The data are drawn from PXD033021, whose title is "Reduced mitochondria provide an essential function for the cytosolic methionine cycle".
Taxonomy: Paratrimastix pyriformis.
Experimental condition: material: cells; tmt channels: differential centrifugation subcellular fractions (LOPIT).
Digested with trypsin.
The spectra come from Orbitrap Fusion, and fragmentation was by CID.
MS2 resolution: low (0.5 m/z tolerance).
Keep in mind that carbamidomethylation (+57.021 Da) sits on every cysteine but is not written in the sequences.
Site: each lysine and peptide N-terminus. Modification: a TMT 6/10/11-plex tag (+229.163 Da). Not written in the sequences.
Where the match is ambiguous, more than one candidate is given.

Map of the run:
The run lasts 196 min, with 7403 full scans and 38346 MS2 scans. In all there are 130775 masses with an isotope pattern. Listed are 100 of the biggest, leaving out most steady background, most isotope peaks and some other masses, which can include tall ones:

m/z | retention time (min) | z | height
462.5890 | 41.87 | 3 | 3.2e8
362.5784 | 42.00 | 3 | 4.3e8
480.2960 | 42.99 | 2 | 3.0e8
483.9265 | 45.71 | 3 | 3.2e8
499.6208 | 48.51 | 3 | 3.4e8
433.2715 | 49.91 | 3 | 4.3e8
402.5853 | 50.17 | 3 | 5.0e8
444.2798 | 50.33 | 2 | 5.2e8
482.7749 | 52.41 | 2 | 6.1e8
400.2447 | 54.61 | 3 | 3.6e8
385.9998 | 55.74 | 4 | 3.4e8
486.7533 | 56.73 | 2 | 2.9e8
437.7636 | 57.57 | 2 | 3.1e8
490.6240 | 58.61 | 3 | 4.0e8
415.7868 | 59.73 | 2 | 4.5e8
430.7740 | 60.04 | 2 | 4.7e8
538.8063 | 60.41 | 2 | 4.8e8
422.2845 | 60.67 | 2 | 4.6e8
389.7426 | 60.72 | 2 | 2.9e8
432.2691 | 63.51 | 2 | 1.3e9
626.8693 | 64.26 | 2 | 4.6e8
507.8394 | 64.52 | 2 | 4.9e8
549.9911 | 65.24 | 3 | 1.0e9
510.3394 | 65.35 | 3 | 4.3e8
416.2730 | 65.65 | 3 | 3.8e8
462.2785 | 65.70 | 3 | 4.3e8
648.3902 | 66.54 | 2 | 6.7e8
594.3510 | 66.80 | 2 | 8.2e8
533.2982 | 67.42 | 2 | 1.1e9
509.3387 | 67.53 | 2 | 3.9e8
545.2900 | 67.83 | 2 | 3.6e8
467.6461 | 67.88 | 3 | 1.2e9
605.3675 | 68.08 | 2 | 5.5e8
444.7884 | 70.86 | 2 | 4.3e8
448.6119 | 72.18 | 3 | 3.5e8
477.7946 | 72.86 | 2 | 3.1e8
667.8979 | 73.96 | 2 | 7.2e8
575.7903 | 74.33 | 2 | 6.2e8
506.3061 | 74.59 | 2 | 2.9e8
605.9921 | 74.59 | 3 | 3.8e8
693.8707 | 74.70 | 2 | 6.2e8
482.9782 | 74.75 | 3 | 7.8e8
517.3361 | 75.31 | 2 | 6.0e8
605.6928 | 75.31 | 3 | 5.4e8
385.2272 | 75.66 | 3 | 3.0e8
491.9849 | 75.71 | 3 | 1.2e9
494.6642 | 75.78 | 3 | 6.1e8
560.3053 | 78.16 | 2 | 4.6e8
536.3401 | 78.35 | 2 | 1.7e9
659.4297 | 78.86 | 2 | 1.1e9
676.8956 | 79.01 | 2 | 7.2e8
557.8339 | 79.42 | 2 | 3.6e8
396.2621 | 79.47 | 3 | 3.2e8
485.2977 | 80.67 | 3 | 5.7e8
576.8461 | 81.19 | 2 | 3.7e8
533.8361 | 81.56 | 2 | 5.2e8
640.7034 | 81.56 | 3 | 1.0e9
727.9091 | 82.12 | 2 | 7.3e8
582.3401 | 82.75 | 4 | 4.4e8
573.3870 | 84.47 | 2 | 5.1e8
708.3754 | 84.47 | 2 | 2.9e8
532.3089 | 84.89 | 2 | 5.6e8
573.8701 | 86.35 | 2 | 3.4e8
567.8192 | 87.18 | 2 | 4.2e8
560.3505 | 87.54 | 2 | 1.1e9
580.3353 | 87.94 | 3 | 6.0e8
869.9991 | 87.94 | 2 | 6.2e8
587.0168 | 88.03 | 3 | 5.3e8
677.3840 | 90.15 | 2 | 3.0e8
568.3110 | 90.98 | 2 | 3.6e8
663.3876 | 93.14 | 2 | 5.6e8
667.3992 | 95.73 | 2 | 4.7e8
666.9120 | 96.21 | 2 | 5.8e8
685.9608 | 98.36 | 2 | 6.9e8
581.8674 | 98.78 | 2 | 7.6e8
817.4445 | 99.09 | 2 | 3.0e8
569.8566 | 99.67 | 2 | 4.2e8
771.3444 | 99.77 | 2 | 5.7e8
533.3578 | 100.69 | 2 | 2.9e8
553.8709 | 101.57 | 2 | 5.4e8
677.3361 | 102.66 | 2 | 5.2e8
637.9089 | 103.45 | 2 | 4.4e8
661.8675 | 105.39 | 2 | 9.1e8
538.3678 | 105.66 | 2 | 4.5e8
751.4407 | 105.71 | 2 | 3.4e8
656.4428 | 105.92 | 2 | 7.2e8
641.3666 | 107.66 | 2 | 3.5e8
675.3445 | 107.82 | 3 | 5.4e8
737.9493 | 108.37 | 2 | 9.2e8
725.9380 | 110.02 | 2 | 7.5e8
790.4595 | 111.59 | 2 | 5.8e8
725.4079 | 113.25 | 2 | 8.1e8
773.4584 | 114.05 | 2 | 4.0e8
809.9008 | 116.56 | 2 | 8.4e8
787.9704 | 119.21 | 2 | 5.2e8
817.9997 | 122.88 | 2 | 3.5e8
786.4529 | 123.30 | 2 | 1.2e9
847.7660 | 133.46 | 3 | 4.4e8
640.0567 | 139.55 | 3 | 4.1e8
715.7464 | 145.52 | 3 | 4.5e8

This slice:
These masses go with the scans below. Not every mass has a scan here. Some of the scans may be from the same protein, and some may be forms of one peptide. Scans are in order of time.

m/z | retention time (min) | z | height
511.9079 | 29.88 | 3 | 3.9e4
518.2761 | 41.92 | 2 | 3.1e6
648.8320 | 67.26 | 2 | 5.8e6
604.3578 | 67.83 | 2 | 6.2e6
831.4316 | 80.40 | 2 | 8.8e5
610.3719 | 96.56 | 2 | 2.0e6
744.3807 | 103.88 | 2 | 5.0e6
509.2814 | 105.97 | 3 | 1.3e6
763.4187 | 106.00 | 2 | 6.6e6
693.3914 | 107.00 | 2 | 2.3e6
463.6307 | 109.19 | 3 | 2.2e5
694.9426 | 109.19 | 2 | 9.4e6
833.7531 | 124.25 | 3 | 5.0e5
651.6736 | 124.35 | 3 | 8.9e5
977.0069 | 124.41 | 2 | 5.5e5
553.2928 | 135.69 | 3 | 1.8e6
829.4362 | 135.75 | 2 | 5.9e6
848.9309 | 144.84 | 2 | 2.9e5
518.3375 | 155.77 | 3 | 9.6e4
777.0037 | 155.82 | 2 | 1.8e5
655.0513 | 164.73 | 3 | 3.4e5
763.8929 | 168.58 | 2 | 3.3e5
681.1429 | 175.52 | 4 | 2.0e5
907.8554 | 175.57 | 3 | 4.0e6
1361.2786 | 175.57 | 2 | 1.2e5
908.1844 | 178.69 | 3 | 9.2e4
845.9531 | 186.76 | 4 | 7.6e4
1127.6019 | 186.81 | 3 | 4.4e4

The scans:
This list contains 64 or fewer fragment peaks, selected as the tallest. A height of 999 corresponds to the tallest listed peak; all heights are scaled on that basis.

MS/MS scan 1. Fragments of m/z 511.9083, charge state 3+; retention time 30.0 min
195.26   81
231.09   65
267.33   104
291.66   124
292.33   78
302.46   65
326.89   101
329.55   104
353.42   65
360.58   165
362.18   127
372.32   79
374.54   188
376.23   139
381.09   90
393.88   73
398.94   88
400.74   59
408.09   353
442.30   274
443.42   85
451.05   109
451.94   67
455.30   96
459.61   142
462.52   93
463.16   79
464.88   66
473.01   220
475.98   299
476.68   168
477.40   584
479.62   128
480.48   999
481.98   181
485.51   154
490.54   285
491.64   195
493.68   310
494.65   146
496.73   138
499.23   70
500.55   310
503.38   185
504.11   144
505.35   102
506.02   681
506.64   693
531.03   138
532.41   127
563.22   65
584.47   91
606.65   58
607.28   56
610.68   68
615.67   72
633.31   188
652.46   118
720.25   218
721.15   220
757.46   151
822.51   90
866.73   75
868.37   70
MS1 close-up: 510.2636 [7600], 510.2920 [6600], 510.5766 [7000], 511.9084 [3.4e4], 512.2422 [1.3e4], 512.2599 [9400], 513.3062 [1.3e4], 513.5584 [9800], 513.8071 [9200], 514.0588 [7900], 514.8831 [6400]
Top hit: HTDCASCVAQR (confidence 95%)
Peak assignments:
292.33	b3++
360.58	y6++
372.32	b4++
408.09	b5++
442.30	b6-H2O++
455.30	y4-H2O
476.68	y8++
506.02	p-H2O+++
531.03	b7++
584.47	y10++
607.28	b9-H2O++
633.31	y5
720.25	y6

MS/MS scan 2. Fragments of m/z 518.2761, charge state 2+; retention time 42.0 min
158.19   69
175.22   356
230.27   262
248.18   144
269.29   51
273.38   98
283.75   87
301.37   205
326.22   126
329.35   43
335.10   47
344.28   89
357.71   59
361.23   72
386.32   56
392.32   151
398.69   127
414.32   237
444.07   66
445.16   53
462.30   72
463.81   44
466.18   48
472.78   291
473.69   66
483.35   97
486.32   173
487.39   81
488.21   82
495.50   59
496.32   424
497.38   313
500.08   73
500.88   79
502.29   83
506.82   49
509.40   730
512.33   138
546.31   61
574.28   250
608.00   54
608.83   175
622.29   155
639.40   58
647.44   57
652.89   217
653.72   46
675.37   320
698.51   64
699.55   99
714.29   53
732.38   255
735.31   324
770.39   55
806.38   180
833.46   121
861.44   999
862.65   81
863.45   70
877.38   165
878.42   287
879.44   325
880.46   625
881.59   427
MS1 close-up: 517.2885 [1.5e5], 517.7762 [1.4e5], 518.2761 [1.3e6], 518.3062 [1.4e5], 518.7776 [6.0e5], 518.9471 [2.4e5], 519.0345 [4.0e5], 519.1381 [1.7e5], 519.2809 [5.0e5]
Top hit: ALCTGER (confidence 99%)
Peak assignments:
158.19	y1-NH3
175.22	y1
361.23	y3
386.32	a2
414.32	b2
462.30	y4
509.40	p-H2O++
546.31	a3
574.28	b3
622.29	y5
647.44	a4
675.37	b4
714.29	b5-H2O
732.38	b5
735.31	y6
833.46	a6
861.44	b6

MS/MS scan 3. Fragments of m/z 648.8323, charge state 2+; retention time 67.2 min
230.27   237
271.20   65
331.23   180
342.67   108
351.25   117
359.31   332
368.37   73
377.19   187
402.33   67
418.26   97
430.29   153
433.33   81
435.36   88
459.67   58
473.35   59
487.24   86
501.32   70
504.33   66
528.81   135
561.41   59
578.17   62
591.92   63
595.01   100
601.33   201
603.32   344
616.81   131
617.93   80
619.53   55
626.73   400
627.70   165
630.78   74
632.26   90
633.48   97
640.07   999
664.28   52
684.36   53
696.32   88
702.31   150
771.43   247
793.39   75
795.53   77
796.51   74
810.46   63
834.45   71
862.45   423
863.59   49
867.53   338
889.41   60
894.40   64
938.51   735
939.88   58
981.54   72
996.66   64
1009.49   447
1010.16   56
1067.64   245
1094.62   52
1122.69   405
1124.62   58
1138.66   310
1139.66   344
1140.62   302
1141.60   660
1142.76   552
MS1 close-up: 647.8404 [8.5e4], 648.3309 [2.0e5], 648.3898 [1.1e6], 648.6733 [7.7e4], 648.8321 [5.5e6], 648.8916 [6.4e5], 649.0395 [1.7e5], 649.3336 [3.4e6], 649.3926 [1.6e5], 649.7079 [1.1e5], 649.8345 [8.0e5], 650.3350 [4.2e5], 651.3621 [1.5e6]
Top hit: EAGNTCFLR (confidence 99%)
Peak assignments:
271.20	y2-NH3
331.23	a1
359.31	b1
402.33	a2
418.26	y3-NH3
430.29	b2
435.36	y3
487.24	b3
601.33	b4
640.07	p-H2O++
684.36	b5-H2O
696.32	y5
702.31	b5
793.39	y6-NH3
810.46	y6
834.45	a6
862.45	b6
863.59	b6 iso1
867.53	y7
938.51	y8
981.54	a7
1009.49	b7
1094.62	a8
1122.69	b8

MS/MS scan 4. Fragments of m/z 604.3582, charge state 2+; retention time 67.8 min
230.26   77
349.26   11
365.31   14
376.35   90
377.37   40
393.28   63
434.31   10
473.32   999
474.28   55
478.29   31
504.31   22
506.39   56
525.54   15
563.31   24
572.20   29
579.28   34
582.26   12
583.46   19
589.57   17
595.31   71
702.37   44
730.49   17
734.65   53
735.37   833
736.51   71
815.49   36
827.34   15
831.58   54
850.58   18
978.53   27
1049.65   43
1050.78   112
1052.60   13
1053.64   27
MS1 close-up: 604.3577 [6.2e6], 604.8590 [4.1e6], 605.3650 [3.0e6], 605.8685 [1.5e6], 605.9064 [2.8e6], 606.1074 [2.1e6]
Top hit: YIGGDPK (confidence 98%)
Peak assignments:
376.35	y1
393.28	b1
473.32	y2
474.28	y2 iso1
478.29	a2
506.39	b2
563.31	b3
595.31	p-H2O++
702.37	y5
735.37	b5
736.51	b5 iso1
815.49	y6

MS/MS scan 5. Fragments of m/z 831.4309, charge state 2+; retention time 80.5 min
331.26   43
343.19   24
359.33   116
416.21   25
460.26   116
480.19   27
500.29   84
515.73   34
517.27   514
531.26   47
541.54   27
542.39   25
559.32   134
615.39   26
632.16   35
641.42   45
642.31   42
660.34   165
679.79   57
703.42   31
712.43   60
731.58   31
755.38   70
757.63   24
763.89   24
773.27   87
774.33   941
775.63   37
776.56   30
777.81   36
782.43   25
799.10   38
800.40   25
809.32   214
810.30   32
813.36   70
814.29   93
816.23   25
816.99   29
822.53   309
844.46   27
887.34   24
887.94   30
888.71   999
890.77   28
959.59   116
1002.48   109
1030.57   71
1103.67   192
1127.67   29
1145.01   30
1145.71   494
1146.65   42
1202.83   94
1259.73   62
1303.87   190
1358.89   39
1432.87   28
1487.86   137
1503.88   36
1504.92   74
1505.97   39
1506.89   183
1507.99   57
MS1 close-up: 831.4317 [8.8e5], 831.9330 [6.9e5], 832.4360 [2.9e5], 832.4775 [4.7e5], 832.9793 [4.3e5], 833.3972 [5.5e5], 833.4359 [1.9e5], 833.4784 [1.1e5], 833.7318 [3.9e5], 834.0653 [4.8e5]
Top hit: ETVTLDAADNVER (confidence 99%)
Peak assignments:
331.26	a1
359.33	b1
460.26	b2
500.29	y4-NH3
517.27	y4
531.26	a3
541.54	b3-H2O
559.32	b3
615.39	y5-NH3
660.34	b4
703.42	y6
755.38	b5-H2O
773.27	b5
774.33	y7
822.53	p-H2O++
888.71	b6
959.59	b7
1002.48	y9
1030.57	b8
1103.67	y10
1127.67	b9-H2O
1145.71	b9
1146.65	b9 iso1
1202.83	y11
1259.73	b10
1303.87	y12
1358.89	b11
1487.86	b12

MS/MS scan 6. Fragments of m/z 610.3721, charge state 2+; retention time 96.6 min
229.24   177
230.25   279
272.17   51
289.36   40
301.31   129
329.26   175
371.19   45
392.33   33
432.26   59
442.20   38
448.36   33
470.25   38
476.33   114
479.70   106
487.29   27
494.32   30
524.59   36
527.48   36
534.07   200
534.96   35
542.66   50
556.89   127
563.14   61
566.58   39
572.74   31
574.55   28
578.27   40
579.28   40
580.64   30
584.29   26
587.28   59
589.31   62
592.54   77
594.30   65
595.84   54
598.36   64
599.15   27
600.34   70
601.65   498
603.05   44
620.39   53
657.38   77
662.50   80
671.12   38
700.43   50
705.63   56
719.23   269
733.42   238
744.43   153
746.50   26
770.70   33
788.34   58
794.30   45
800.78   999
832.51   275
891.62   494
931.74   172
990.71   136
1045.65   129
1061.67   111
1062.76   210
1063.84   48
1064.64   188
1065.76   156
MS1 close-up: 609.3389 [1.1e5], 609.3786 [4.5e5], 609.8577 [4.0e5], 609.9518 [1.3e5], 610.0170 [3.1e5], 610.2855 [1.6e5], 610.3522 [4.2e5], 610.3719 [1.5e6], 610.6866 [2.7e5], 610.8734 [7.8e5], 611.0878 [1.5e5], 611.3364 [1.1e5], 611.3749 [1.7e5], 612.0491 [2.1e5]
Top hit: VFSGIVVNR (confidence 99%)
Peak assignments:
272.17	y2-NH3
301.31	a1
329.26	b1
371.19	y3-NH3
448.36	a2
470.25	y4-NH3
476.33	b2
487.29	y4
600.34	y5
601.65	p-H2O++
620.39	b4
657.38	y6
733.42	b5
744.43	y7
832.51	b6
891.62	y8
931.74	b7
1045.65	b8

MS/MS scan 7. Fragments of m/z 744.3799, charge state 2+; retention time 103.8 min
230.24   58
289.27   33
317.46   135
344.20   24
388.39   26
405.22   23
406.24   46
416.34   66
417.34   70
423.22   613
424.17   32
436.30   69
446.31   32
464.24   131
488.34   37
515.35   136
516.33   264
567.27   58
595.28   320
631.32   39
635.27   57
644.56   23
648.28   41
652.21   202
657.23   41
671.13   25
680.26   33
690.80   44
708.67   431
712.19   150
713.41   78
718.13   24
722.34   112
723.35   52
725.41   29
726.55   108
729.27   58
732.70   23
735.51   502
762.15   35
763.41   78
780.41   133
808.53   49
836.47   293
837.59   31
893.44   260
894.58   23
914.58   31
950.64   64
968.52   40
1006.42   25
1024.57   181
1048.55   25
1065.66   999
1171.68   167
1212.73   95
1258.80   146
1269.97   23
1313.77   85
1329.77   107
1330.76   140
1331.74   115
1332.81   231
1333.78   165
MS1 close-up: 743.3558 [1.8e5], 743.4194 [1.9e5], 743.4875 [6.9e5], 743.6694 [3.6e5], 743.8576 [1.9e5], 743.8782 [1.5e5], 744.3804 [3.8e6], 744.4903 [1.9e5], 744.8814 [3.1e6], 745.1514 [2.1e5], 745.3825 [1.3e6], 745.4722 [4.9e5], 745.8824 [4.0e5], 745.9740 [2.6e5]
Top hit: SFMLQGGDFTR (confidence 99%)
Peak assignments:
289.27	a1
317.46	b1
405.22	y3-H2O
406.24	y3-NH3
423.22	y3
424.17	y3 iso1
436.30	a2
446.31	b2-H2O
464.24	b2
567.27	a3
595.28	y5 or b3
635.27	y6-NH3
652.21	y6
708.67	b4
735.51	p-H2O++
763.41	y7-NH3
780.41	y7
808.53	a5
836.47	b5
837.59	b5 iso1
893.44	y8 or b6
950.64	b7
1006.42	y9-H2O
1024.57	y9
1048.55	b8-NH3
1065.66	b8
1171.68	y10
1212.73	b9
1313.77	b10

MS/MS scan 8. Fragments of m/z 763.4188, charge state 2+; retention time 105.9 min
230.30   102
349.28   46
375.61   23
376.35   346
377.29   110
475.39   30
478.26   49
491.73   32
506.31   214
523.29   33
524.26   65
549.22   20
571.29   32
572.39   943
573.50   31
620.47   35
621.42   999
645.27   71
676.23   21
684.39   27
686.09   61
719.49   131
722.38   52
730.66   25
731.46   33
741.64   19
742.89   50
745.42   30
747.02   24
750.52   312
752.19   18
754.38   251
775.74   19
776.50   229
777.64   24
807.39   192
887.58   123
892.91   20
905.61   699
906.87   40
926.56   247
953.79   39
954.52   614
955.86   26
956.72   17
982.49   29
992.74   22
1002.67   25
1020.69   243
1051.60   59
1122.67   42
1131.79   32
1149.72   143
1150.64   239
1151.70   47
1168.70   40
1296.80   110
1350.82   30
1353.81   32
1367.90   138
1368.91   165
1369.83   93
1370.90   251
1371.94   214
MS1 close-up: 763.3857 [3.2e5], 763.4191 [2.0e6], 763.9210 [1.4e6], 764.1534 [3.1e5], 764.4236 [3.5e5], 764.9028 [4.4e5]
Top hit: FEDEGFPVK (confidence 99%)
Peak assignments:
349.28	a1
376.35	y1
377.29	b1
475.39	y2
478.26	a2
506.31	b2
572.39	y3
573.50	y3 iso1
621.42	b3
719.49	y4
722.38	a4
750.52	b4
754.38	p-H2O++
776.50	y5
777.64	y5 iso1
807.39	b5
887.58	y6-H2O
905.61	y6
926.56	a6
954.52	b6
1002.67	y7-H2O
1020.69	y7
1051.60	b7
1122.67	a8
1131.79	y8-H2O
1149.72	y8
1150.64	b8
1151.70	b8 iso1

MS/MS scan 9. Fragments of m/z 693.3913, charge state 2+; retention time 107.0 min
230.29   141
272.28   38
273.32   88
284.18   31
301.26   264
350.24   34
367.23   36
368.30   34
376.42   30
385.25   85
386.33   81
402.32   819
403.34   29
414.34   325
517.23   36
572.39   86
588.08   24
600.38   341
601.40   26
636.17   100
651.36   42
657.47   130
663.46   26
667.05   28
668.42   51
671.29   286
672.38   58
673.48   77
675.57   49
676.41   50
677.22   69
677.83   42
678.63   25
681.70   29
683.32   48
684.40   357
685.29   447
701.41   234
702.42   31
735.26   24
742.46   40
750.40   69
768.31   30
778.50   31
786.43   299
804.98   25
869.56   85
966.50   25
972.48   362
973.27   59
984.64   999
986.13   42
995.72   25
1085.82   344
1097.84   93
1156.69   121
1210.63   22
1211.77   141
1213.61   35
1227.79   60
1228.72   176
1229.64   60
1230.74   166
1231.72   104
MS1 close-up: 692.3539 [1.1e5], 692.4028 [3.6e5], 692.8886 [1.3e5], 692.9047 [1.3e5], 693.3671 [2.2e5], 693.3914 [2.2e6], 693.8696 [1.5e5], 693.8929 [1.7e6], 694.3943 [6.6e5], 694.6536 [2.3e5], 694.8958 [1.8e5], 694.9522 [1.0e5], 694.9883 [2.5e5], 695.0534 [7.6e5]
Top hit: ALWTPADLNR (confidence 99%)
Peak assignments:
272.28	y2-NH3
273.32	a1
301.26	b1
402.32	y3
403.34	y3 iso1
414.34	b2
517.23	y4
572.39	a3
600.38	b3
601.40	b3 iso1
668.42	y6-NH3
673.48	a4
683.32	b4-H2O
684.40	p-H2O++
685.29	y6
701.41	b4
702.42	b4 iso1
768.31	y7-H2O
786.43	y7
869.56	b6
966.50	b7-H2O
972.48	y8
984.64	b7
1085.82	y9
1097.84	b8
1211.77	b9

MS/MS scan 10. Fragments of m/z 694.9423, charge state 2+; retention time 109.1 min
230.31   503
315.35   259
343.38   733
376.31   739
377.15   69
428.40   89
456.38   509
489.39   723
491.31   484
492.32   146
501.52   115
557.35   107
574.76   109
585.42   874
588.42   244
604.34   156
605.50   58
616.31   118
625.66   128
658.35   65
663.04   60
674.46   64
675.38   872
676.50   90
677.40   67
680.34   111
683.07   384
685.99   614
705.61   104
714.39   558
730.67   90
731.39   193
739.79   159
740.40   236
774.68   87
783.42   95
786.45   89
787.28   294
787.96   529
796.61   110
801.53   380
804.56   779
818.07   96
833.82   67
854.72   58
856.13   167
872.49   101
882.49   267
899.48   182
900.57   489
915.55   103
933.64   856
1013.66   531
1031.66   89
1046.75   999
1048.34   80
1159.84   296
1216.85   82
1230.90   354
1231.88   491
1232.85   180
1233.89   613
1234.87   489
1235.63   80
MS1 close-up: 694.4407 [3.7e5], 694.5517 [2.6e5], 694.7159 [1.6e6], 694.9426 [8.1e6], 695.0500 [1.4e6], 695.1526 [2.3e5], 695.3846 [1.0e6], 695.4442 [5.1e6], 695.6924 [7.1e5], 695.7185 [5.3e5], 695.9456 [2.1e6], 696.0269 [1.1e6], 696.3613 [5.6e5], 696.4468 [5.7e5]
Top hit: LLEESVLK (confidence 99%)
Peak assignments:
315.35	a1
343.38	b1
376.31	y1
377.15	y1 iso1
428.40	a2
456.38	b2
489.39	y2
557.35	a3
585.42	b3
588.42	y3
658.35	y4-NH3
675.38	y4
676.50	y4 iso1
685.99	p-H2O++
714.39	b4
783.42	b5-H2O
801.53	b5
804.56	y5
882.49	b6-H2O
900.57	b6
915.55	y6-H2O
933.64	y6
1013.66	b7
1046.75	y7

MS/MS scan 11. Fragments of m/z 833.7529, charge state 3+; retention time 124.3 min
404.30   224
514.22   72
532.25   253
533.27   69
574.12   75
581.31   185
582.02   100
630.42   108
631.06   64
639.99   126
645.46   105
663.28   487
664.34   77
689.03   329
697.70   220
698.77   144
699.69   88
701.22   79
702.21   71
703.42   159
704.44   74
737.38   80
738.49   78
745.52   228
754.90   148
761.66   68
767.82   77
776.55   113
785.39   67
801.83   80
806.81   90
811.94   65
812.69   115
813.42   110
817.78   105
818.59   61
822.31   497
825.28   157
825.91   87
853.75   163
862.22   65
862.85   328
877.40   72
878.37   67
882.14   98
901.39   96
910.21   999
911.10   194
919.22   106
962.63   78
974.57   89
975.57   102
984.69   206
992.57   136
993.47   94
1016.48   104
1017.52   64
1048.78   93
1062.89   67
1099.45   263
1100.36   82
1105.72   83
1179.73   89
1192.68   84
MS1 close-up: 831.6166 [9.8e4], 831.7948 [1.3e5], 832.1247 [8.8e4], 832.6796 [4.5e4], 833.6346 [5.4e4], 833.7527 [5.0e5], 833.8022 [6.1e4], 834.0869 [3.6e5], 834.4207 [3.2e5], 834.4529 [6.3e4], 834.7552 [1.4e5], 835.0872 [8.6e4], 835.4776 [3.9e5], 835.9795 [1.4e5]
Top hit: VIM(+15.99)NPDTYQSLDTLMQTQR (confidence 99%)
Peak assignments:
404.30	y3
514.22	y4-H2O
532.25	y4
533.27	y4 iso1
645.46	b9-H2O++ or y5-H2O
663.28	y5
664.34	y5 iso1
689.03	b10-H2O++
703.42	b4
704.44	b4 iso1
745.52	b11-H2O++
776.55	y6
811.94	b12++
862.85	b13++
877.40	y7
910.21	b14-H2O++
919.22	b14++
974.57	y8-H2O
975.57	y8-NH3 or b15-H2O++
984.69	b15++
992.57	y8
993.47	y8 iso1
1016.48	b7
1017.52	b7 iso1
1048.78	b16++
1099.45	b17++
1105.72	y9
1179.73	b8
1192.68	y10

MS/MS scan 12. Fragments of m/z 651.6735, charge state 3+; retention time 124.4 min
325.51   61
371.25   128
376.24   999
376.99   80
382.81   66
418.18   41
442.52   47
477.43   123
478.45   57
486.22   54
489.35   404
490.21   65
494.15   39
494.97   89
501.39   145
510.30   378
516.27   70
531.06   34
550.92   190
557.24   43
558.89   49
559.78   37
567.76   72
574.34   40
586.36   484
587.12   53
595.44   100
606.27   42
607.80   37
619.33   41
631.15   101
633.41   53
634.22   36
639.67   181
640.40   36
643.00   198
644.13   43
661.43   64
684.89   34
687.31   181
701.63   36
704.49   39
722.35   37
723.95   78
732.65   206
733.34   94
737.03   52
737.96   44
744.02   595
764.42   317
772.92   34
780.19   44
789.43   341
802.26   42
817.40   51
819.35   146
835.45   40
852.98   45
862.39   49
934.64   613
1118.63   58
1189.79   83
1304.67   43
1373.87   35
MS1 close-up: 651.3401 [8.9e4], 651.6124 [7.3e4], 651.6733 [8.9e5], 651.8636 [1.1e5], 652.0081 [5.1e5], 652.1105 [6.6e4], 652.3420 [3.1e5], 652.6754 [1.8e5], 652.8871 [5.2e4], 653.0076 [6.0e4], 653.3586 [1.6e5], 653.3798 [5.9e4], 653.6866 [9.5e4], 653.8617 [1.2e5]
Top hit: VLDFDDPSADCLK (confidence 99%)
Peak assignments:
376.24	y1
382.81	y4++
418.18	y5++
442.52	b2
489.35	y2
490.21	y2 iso1
501.39	y7-H2O++
510.30	y7++
516.27	b7++
550.92	b8-H2O++
557.24	b3
567.76	y8++
586.36	b9-H2O++
595.44	b9++
704.49	b4
732.65	b11++
764.42	y4
789.43	b12++
817.40	y5-H2O
819.35	b5
835.45	y5
934.64	b6
1118.63	b8
1189.79	b9
1304.67	b10

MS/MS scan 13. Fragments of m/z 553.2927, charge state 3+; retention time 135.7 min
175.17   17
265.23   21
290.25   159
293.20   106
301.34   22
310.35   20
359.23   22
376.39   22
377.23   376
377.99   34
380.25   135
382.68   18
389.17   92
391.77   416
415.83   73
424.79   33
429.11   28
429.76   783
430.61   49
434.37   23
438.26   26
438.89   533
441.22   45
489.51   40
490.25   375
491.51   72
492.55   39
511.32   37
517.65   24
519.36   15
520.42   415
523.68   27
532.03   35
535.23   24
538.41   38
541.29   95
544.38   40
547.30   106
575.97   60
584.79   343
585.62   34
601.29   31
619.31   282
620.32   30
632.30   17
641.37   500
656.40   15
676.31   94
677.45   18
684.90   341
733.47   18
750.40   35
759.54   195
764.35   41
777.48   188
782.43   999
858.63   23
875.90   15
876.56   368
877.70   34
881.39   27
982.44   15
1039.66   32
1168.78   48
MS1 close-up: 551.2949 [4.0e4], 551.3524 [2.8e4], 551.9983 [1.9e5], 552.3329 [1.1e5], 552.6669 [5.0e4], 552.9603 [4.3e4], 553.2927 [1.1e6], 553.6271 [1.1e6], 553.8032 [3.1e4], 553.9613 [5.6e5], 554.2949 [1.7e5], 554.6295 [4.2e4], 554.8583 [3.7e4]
Top hit: GFLETVYELSDR (confidence 99%)
Peak assignments:
175.17	y1
290.25	y2
310.35	y5++
359.23	y3-H2O
377.23	y3
389.17	b5++
391.77	y6++
429.76	b6-H2O++
434.37	b2
438.89	b6++
441.22	y7++
490.25	y4
511.32	b7-H2O++
519.36	a3
520.42	b7++
575.97	b8-H2O++
584.79	b8++
601.29	y5-H2O
619.31	y5
620.32	y5 iso1
641.37	b9++
676.31	b4 or b10-H2O++
684.90	b10++
759.54	b5-H2O
764.35	y6-H2O
777.48	b5
782.43	y6
858.63	b6-H2O
876.56	b6
877.70	b6 iso1
881.39	y7
982.44	y8
1039.66	b7
1168.78	b8

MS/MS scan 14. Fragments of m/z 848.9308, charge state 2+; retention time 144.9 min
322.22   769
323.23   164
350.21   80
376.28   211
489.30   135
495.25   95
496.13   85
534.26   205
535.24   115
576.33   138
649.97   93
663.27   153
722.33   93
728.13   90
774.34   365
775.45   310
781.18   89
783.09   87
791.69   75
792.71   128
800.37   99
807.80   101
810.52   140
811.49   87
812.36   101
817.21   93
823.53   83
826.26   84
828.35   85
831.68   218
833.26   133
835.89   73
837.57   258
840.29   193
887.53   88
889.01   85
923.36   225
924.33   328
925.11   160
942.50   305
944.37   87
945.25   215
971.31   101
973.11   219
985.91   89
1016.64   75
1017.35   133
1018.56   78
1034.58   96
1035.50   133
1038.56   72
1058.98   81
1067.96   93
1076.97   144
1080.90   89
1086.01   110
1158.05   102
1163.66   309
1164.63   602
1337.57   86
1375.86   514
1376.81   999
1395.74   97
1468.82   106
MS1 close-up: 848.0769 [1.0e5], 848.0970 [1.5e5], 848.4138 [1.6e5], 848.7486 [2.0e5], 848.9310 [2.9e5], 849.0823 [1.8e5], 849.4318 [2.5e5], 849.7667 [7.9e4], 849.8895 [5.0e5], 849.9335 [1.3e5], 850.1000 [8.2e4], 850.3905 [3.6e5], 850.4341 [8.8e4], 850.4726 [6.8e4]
Top hit: GWSVDLFEPDFR (confidence 99%)
Peak assignments:
322.22	y2
534.26	y4
663.27	y5
774.34	b5
810.52	y6
811.49	y6 iso1
887.53	b6
923.36	y7
1016.64	b7-H2O
1034.58	b7
1038.56	y8
1163.66	b8
1375.86	b10

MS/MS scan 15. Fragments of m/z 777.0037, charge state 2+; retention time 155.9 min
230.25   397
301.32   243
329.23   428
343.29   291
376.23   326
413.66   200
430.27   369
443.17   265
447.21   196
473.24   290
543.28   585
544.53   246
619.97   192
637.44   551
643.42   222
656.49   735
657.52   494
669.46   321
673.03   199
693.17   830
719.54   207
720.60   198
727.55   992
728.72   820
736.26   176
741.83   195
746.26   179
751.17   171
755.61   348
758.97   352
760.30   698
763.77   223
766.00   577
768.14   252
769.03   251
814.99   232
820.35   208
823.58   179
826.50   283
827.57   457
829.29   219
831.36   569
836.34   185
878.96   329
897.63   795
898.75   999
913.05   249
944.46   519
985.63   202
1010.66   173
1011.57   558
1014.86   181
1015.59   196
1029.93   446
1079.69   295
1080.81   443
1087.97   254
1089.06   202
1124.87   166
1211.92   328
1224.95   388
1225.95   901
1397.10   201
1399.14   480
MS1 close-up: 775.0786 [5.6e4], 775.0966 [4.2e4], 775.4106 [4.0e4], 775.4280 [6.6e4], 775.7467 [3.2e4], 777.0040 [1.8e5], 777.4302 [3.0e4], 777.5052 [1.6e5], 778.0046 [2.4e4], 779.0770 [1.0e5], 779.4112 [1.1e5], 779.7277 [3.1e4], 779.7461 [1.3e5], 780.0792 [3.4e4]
Top hit: VTLLAVASLLPAR (confidence 99%)
Peak assignments:
301.32	a1
329.23	b1
343.29	y3
430.27	b2
543.28	b3
656.49	y6 or b4
727.55	b5 or y7
768.14	p-H2O++
826.50	y8 or b6
897.63	y9
1010.66	y10
1079.69	b9-H2O
1224.95	y12

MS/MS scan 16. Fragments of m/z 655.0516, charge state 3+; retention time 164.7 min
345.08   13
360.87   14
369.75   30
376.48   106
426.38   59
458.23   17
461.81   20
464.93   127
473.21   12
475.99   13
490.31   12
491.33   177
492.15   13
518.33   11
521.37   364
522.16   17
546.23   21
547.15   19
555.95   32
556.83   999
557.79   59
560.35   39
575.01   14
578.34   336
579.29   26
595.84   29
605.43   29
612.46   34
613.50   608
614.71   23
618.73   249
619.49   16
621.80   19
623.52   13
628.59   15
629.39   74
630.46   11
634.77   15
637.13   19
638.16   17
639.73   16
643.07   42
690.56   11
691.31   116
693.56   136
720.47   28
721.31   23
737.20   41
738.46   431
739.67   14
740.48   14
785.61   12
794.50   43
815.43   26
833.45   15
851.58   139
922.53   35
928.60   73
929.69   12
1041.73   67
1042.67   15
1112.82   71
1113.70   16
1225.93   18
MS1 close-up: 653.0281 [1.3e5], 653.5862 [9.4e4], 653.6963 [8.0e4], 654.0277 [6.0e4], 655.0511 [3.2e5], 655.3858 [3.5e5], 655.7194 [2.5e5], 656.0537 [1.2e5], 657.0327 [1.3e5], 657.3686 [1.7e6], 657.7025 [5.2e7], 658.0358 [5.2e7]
Top hit: EVFPLLLALCSDK (confidence 99%)
Peak assignments:
369.75	y4++
376.48	y1
426.38	y5++
464.93	b6++
491.33	y2
492.15	y2 iso1
521.37	b7++
556.83	b8++
560.35	y3-H2O
578.34	y3
579.29	y3 iso1
605.43	b3
613.50	b9++
693.56	b10++
720.47	y4-H2O
737.20	b11++
738.46	y4
815.43	b5
851.58	y5
922.53	y6
928.60	b6
929.69	b6 iso1
1041.73	b7
1042.67	b7 iso1
1112.82	b8
1113.70	b8 iso1

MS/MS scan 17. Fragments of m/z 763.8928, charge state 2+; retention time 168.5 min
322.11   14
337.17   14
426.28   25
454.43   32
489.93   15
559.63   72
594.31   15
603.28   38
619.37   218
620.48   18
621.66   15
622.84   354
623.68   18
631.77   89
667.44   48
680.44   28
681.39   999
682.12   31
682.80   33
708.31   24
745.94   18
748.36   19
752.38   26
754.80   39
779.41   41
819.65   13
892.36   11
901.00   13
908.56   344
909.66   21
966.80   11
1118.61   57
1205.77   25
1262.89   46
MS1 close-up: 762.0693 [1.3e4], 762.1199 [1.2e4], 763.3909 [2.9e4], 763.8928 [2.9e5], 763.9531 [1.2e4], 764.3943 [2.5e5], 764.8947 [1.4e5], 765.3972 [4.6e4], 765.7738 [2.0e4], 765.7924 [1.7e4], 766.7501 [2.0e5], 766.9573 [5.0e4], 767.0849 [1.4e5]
Top hit: MEAFAEPLSGVF (confidence 99%)
Peak assignments:
322.11	y3
619.37	y6
620.48	y6 iso1
680.44	a4
708.31	b4
754.80	p-H2O++
779.41	b5
908.56	b6
909.66	b6 iso1
1118.61	b8
1205.77	b9
1262.89	b10

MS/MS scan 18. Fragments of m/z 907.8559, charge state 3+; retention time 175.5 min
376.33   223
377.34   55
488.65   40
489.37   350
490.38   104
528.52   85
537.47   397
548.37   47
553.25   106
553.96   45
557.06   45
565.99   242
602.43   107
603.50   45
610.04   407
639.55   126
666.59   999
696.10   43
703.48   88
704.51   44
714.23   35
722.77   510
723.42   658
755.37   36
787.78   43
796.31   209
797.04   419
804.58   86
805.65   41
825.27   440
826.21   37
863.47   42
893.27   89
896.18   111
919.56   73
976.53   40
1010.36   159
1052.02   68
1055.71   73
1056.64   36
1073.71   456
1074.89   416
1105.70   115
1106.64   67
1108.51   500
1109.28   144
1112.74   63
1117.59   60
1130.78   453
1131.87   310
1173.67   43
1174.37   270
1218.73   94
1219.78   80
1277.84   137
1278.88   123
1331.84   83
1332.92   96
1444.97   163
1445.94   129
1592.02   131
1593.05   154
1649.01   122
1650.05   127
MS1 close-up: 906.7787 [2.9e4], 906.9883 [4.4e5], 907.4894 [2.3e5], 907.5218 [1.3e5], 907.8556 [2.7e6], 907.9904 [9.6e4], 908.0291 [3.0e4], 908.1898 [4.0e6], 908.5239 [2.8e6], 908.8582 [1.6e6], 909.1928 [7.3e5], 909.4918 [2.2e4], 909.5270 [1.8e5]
Top hit: LYNQDLEILIFGPGDTTILK (confidence 99%)
Peak assignments:
376.33	y1
377.34	y1 iso1
489.37	y2
490.38	y2 iso1
537.47	y8++
565.99	y9++
602.43	b3-H2O or y3
610.04	b8++
639.55	y10++
666.59	b9++
696.10	y11++
703.48	y4
704.51	y4 iso1
714.23	b10-H2O++
722.77	b10++
804.58	y5
805.65	y5 iso1
825.27	b12++
863.47	b5
893.27	b14-H2O++
919.56	y6
976.53	b6
1010.36	b16++
1055.71	y8-H2O
1056.64	y8-H2O iso1
1073.71	y8
1105.70	b7
1106.64	b7 iso1
1108.51	y18++ or b18-H2O++
1112.74	y9-H2O
1130.78	y9
1131.87	y9 iso1
1173.67	b19++
1218.73	b8
1219.78	b8 iso1
1277.84	y10
1278.88	y10 iso1
1331.84	b9
1444.97	b10
1445.94	b10 iso1
1592.02	b11
1593.05	b11 iso1
1649.01	b12
1650.05	b12 iso1

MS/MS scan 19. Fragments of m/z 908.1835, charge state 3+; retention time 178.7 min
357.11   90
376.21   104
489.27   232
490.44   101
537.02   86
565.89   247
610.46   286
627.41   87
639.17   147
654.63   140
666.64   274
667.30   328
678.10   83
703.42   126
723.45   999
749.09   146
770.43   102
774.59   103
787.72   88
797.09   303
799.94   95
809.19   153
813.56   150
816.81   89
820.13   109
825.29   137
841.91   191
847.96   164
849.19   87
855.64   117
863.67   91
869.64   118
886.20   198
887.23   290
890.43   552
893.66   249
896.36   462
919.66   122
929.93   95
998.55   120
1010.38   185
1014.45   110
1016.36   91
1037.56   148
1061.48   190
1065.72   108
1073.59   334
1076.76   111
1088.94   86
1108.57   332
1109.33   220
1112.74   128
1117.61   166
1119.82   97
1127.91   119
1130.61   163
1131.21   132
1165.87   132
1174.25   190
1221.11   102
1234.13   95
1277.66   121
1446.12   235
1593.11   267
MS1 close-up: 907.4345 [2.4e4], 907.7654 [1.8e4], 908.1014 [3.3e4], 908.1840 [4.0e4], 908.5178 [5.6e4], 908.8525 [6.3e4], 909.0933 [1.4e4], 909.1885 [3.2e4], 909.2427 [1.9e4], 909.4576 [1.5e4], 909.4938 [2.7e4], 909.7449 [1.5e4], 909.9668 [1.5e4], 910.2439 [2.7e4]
Top hit: LYN(+0.98)QDLEILIFGPGDTTILK (confidence 50%) or LYNQ(+0.98)DLEILIFGPGDTTILK (confidence 40%)
Peak assignments under the best match:
376.21	y1
489.27	y2
490.44	y2 iso1
565.89	y9++
703.42	y4
723.45	b10++
797.09	b11++
809.19	y13++
825.29	b12++
893.66	b14-H2O++
919.66	y6
929.93	y15++
1010.38	b16++
1061.48	b17++
1073.59	y8
1108.57	b18-H2O++
1117.61	b18++
1130.61	y9
1174.25	b19++
1277.66	y10

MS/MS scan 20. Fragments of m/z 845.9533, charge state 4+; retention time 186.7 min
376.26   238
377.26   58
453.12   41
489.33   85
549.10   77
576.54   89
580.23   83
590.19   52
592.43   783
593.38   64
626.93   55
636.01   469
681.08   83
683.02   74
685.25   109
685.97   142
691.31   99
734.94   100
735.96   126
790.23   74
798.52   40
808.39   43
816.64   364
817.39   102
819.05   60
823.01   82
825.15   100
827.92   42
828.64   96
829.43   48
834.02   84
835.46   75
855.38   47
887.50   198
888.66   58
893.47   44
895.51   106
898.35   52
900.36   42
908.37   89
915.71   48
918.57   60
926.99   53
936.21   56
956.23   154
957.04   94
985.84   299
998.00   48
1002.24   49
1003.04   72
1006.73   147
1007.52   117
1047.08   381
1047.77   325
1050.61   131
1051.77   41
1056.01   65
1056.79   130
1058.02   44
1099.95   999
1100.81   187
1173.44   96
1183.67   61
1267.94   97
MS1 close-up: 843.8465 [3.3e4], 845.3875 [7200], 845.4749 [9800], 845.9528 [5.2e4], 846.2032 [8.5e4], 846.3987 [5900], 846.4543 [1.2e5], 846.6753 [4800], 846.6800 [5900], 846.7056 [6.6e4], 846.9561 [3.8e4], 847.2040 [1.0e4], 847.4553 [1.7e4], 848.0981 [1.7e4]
Top hit: MEAFAEPLSGVFSAMITVSPPAAGVDSIK (confidence 90%)
Peak assignments:
376.26	y1
377.26	y1 iso1
489.33	y2
576.54	y3
592.43	y10++
636.01	y11++
691.31	y4
735.96	y13++
825.15	b14-H2O++
834.02	b14++
893.47	y16++
908.37	b6
918.57	y7
956.23	b16++
1006.73	b17++
1047.08	b18-H2O++
1056.01	b18++
1099.95	b19++
1183.67	y10
1267.94	b23++

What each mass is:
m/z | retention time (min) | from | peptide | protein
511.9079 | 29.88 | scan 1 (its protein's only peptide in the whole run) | HTDCASCVAQR | PSI domain-containing protein (A0ABQ8UE38) (rests on one peptide)
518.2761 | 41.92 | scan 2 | ALCTGER | peptidylprolyl isomerase (A0ABQ8U2W1)
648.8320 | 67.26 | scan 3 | EAGNTCFLR | peptidylprolyl isomerase (A0ABQ8U2W1)
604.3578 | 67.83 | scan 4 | YIGGDPK | Post-GPI attachment to proteins factor 3 (A0ABQ8UNK8)
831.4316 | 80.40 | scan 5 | ETVTLDAADNVER | Condensin-2 complex subunit G2 (A0ABQ8UIQ1)
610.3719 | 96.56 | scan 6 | VFSGIVVNR | Uncharacterized protein (A0ABQ8UJJ0)
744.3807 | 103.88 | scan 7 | SFMLQGGDFTR | peptidylprolyl isomerase (A0ABQ8U2W1)
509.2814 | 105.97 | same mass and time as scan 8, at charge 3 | FEDEGFPVK | peptidylprolyl isomerase (A0ABQ8U2W1)
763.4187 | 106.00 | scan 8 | FEDEGFPVK | peptidylprolyl isomerase (A0ABQ8U2W1)
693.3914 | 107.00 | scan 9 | ALWTPADLNR | Uncharacterized protein (A0ABQ8UJJ0)
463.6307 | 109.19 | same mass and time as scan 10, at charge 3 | LLEESVLK | Uncharacterized protein (A0ABQ8UJJ0)
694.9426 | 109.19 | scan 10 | LLEESVLK | Uncharacterized protein (A0ABQ8UJJ0)
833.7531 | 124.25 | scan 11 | VIM(+15.99)NPDTYQSLDTLMQTQR | Uncharacterized protein (A0ABQ8UJJ0)
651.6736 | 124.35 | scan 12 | VLDFDDPSADCLK | Condensin-2 complex subunit G2 (A0ABQ8UIQ1)
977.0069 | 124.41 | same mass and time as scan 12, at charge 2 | VLDFDDPSADCLK | Condensin-2 complex subunit G2 (A0ABQ8UIQ1)
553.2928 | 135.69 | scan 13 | GFLETVYELSDR | Post-GPI attachment to proteins factor 3 (A0ABQ8UNK8)
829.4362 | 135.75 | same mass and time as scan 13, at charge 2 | GFLETVYELSDR | Post-GPI attachment to proteins factor 3 (A0ABQ8UNK8)
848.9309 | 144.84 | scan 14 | GWSVDLFEPDFR | Uncharacterized protein (A0ABQ8UJJ0)
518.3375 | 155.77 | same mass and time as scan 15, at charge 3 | VTLLAVASLLPAR | Condensin-2 complex subunit G2 (A0ABQ8UIQ1)
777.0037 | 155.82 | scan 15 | VTLLAVASLLPAR | Condensin-2 complex subunit G2 (A0ABQ8UIQ1)
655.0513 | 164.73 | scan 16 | EVFPLLLALCSDK | Uncharacterized protein (A0ABQ8UJJ0)
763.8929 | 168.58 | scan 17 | MEAFAEPLSGVF | Uncharacterized protein (A0ABQ8UJJ0)
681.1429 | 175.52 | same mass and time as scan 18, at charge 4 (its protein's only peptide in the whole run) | LYNQDLEILIFGPGDTTILK | Emp24/gp25L/p24 family protein (A0ABQ8UFQ6) (rests on one peptide)
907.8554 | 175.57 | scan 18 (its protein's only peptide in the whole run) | LYNQDLEILIFGPGDTTILK | Emp24/gp25L/p24 family protein (A0ABQ8UFQ6) (rests on one peptide)
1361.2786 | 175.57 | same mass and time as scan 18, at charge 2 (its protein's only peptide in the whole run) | LYNQDLEILIFGPGDTTILK | Emp24/gp25L/p24 family protein (A0ABQ8UFQ6) (rests on one peptide)
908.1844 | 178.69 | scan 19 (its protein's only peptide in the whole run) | LYN(+0.98)QDLEILIFGPGDTTILK (site uncertain) | Emp24/gp25L/p24 family protein (A0ABQ8UFQ6) (rests on one peptide)
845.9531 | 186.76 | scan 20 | MEAFAEPLSGVFSAMITVSPPAAGVDSIK | Uncharacterized protein (A0ABQ8UJJ0)
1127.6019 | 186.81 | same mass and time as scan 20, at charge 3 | MEAFAEPLSGVFSAMITVSPPAAGVDSIK | Uncharacterized protein (A0ABQ8UJJ0)

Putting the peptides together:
- Scans 2, 3, 7 and 8: 4 peptides of peptidylprolyl isomerase (PAPYR_11920, A0ABQ8U2W1). These scans cover residues 62-68, 90-100, 114-122 and 229-237 of its 373 residues.
- Scans 4 and 13: 2 peptides of Post-GPI attachment to proteins factor 3 (PAPYR_3011, A0ABQ8UNK8). These scans cover residues 2-13 and 22-28 of its 275 residues.
- Scans 5, 12 and 15: 3 peptides of Condensin-2 complex subunit G2 (PAPYR_7994, A0ABQ8UIQ1). These scans cover residues 198-210, 654-666 and 816-828 of its 1110 residues.
- Scans 6, 9, 10, 11, 14, 16, 17 and 20: 8 peptides of Uncharacterized protein (PAPYR_4690, A0ABQ8UJJ0). These scans cover residues 133-144, 321-339, 369-378, 512-528, 530-558 and 607-619 of its 694 residues.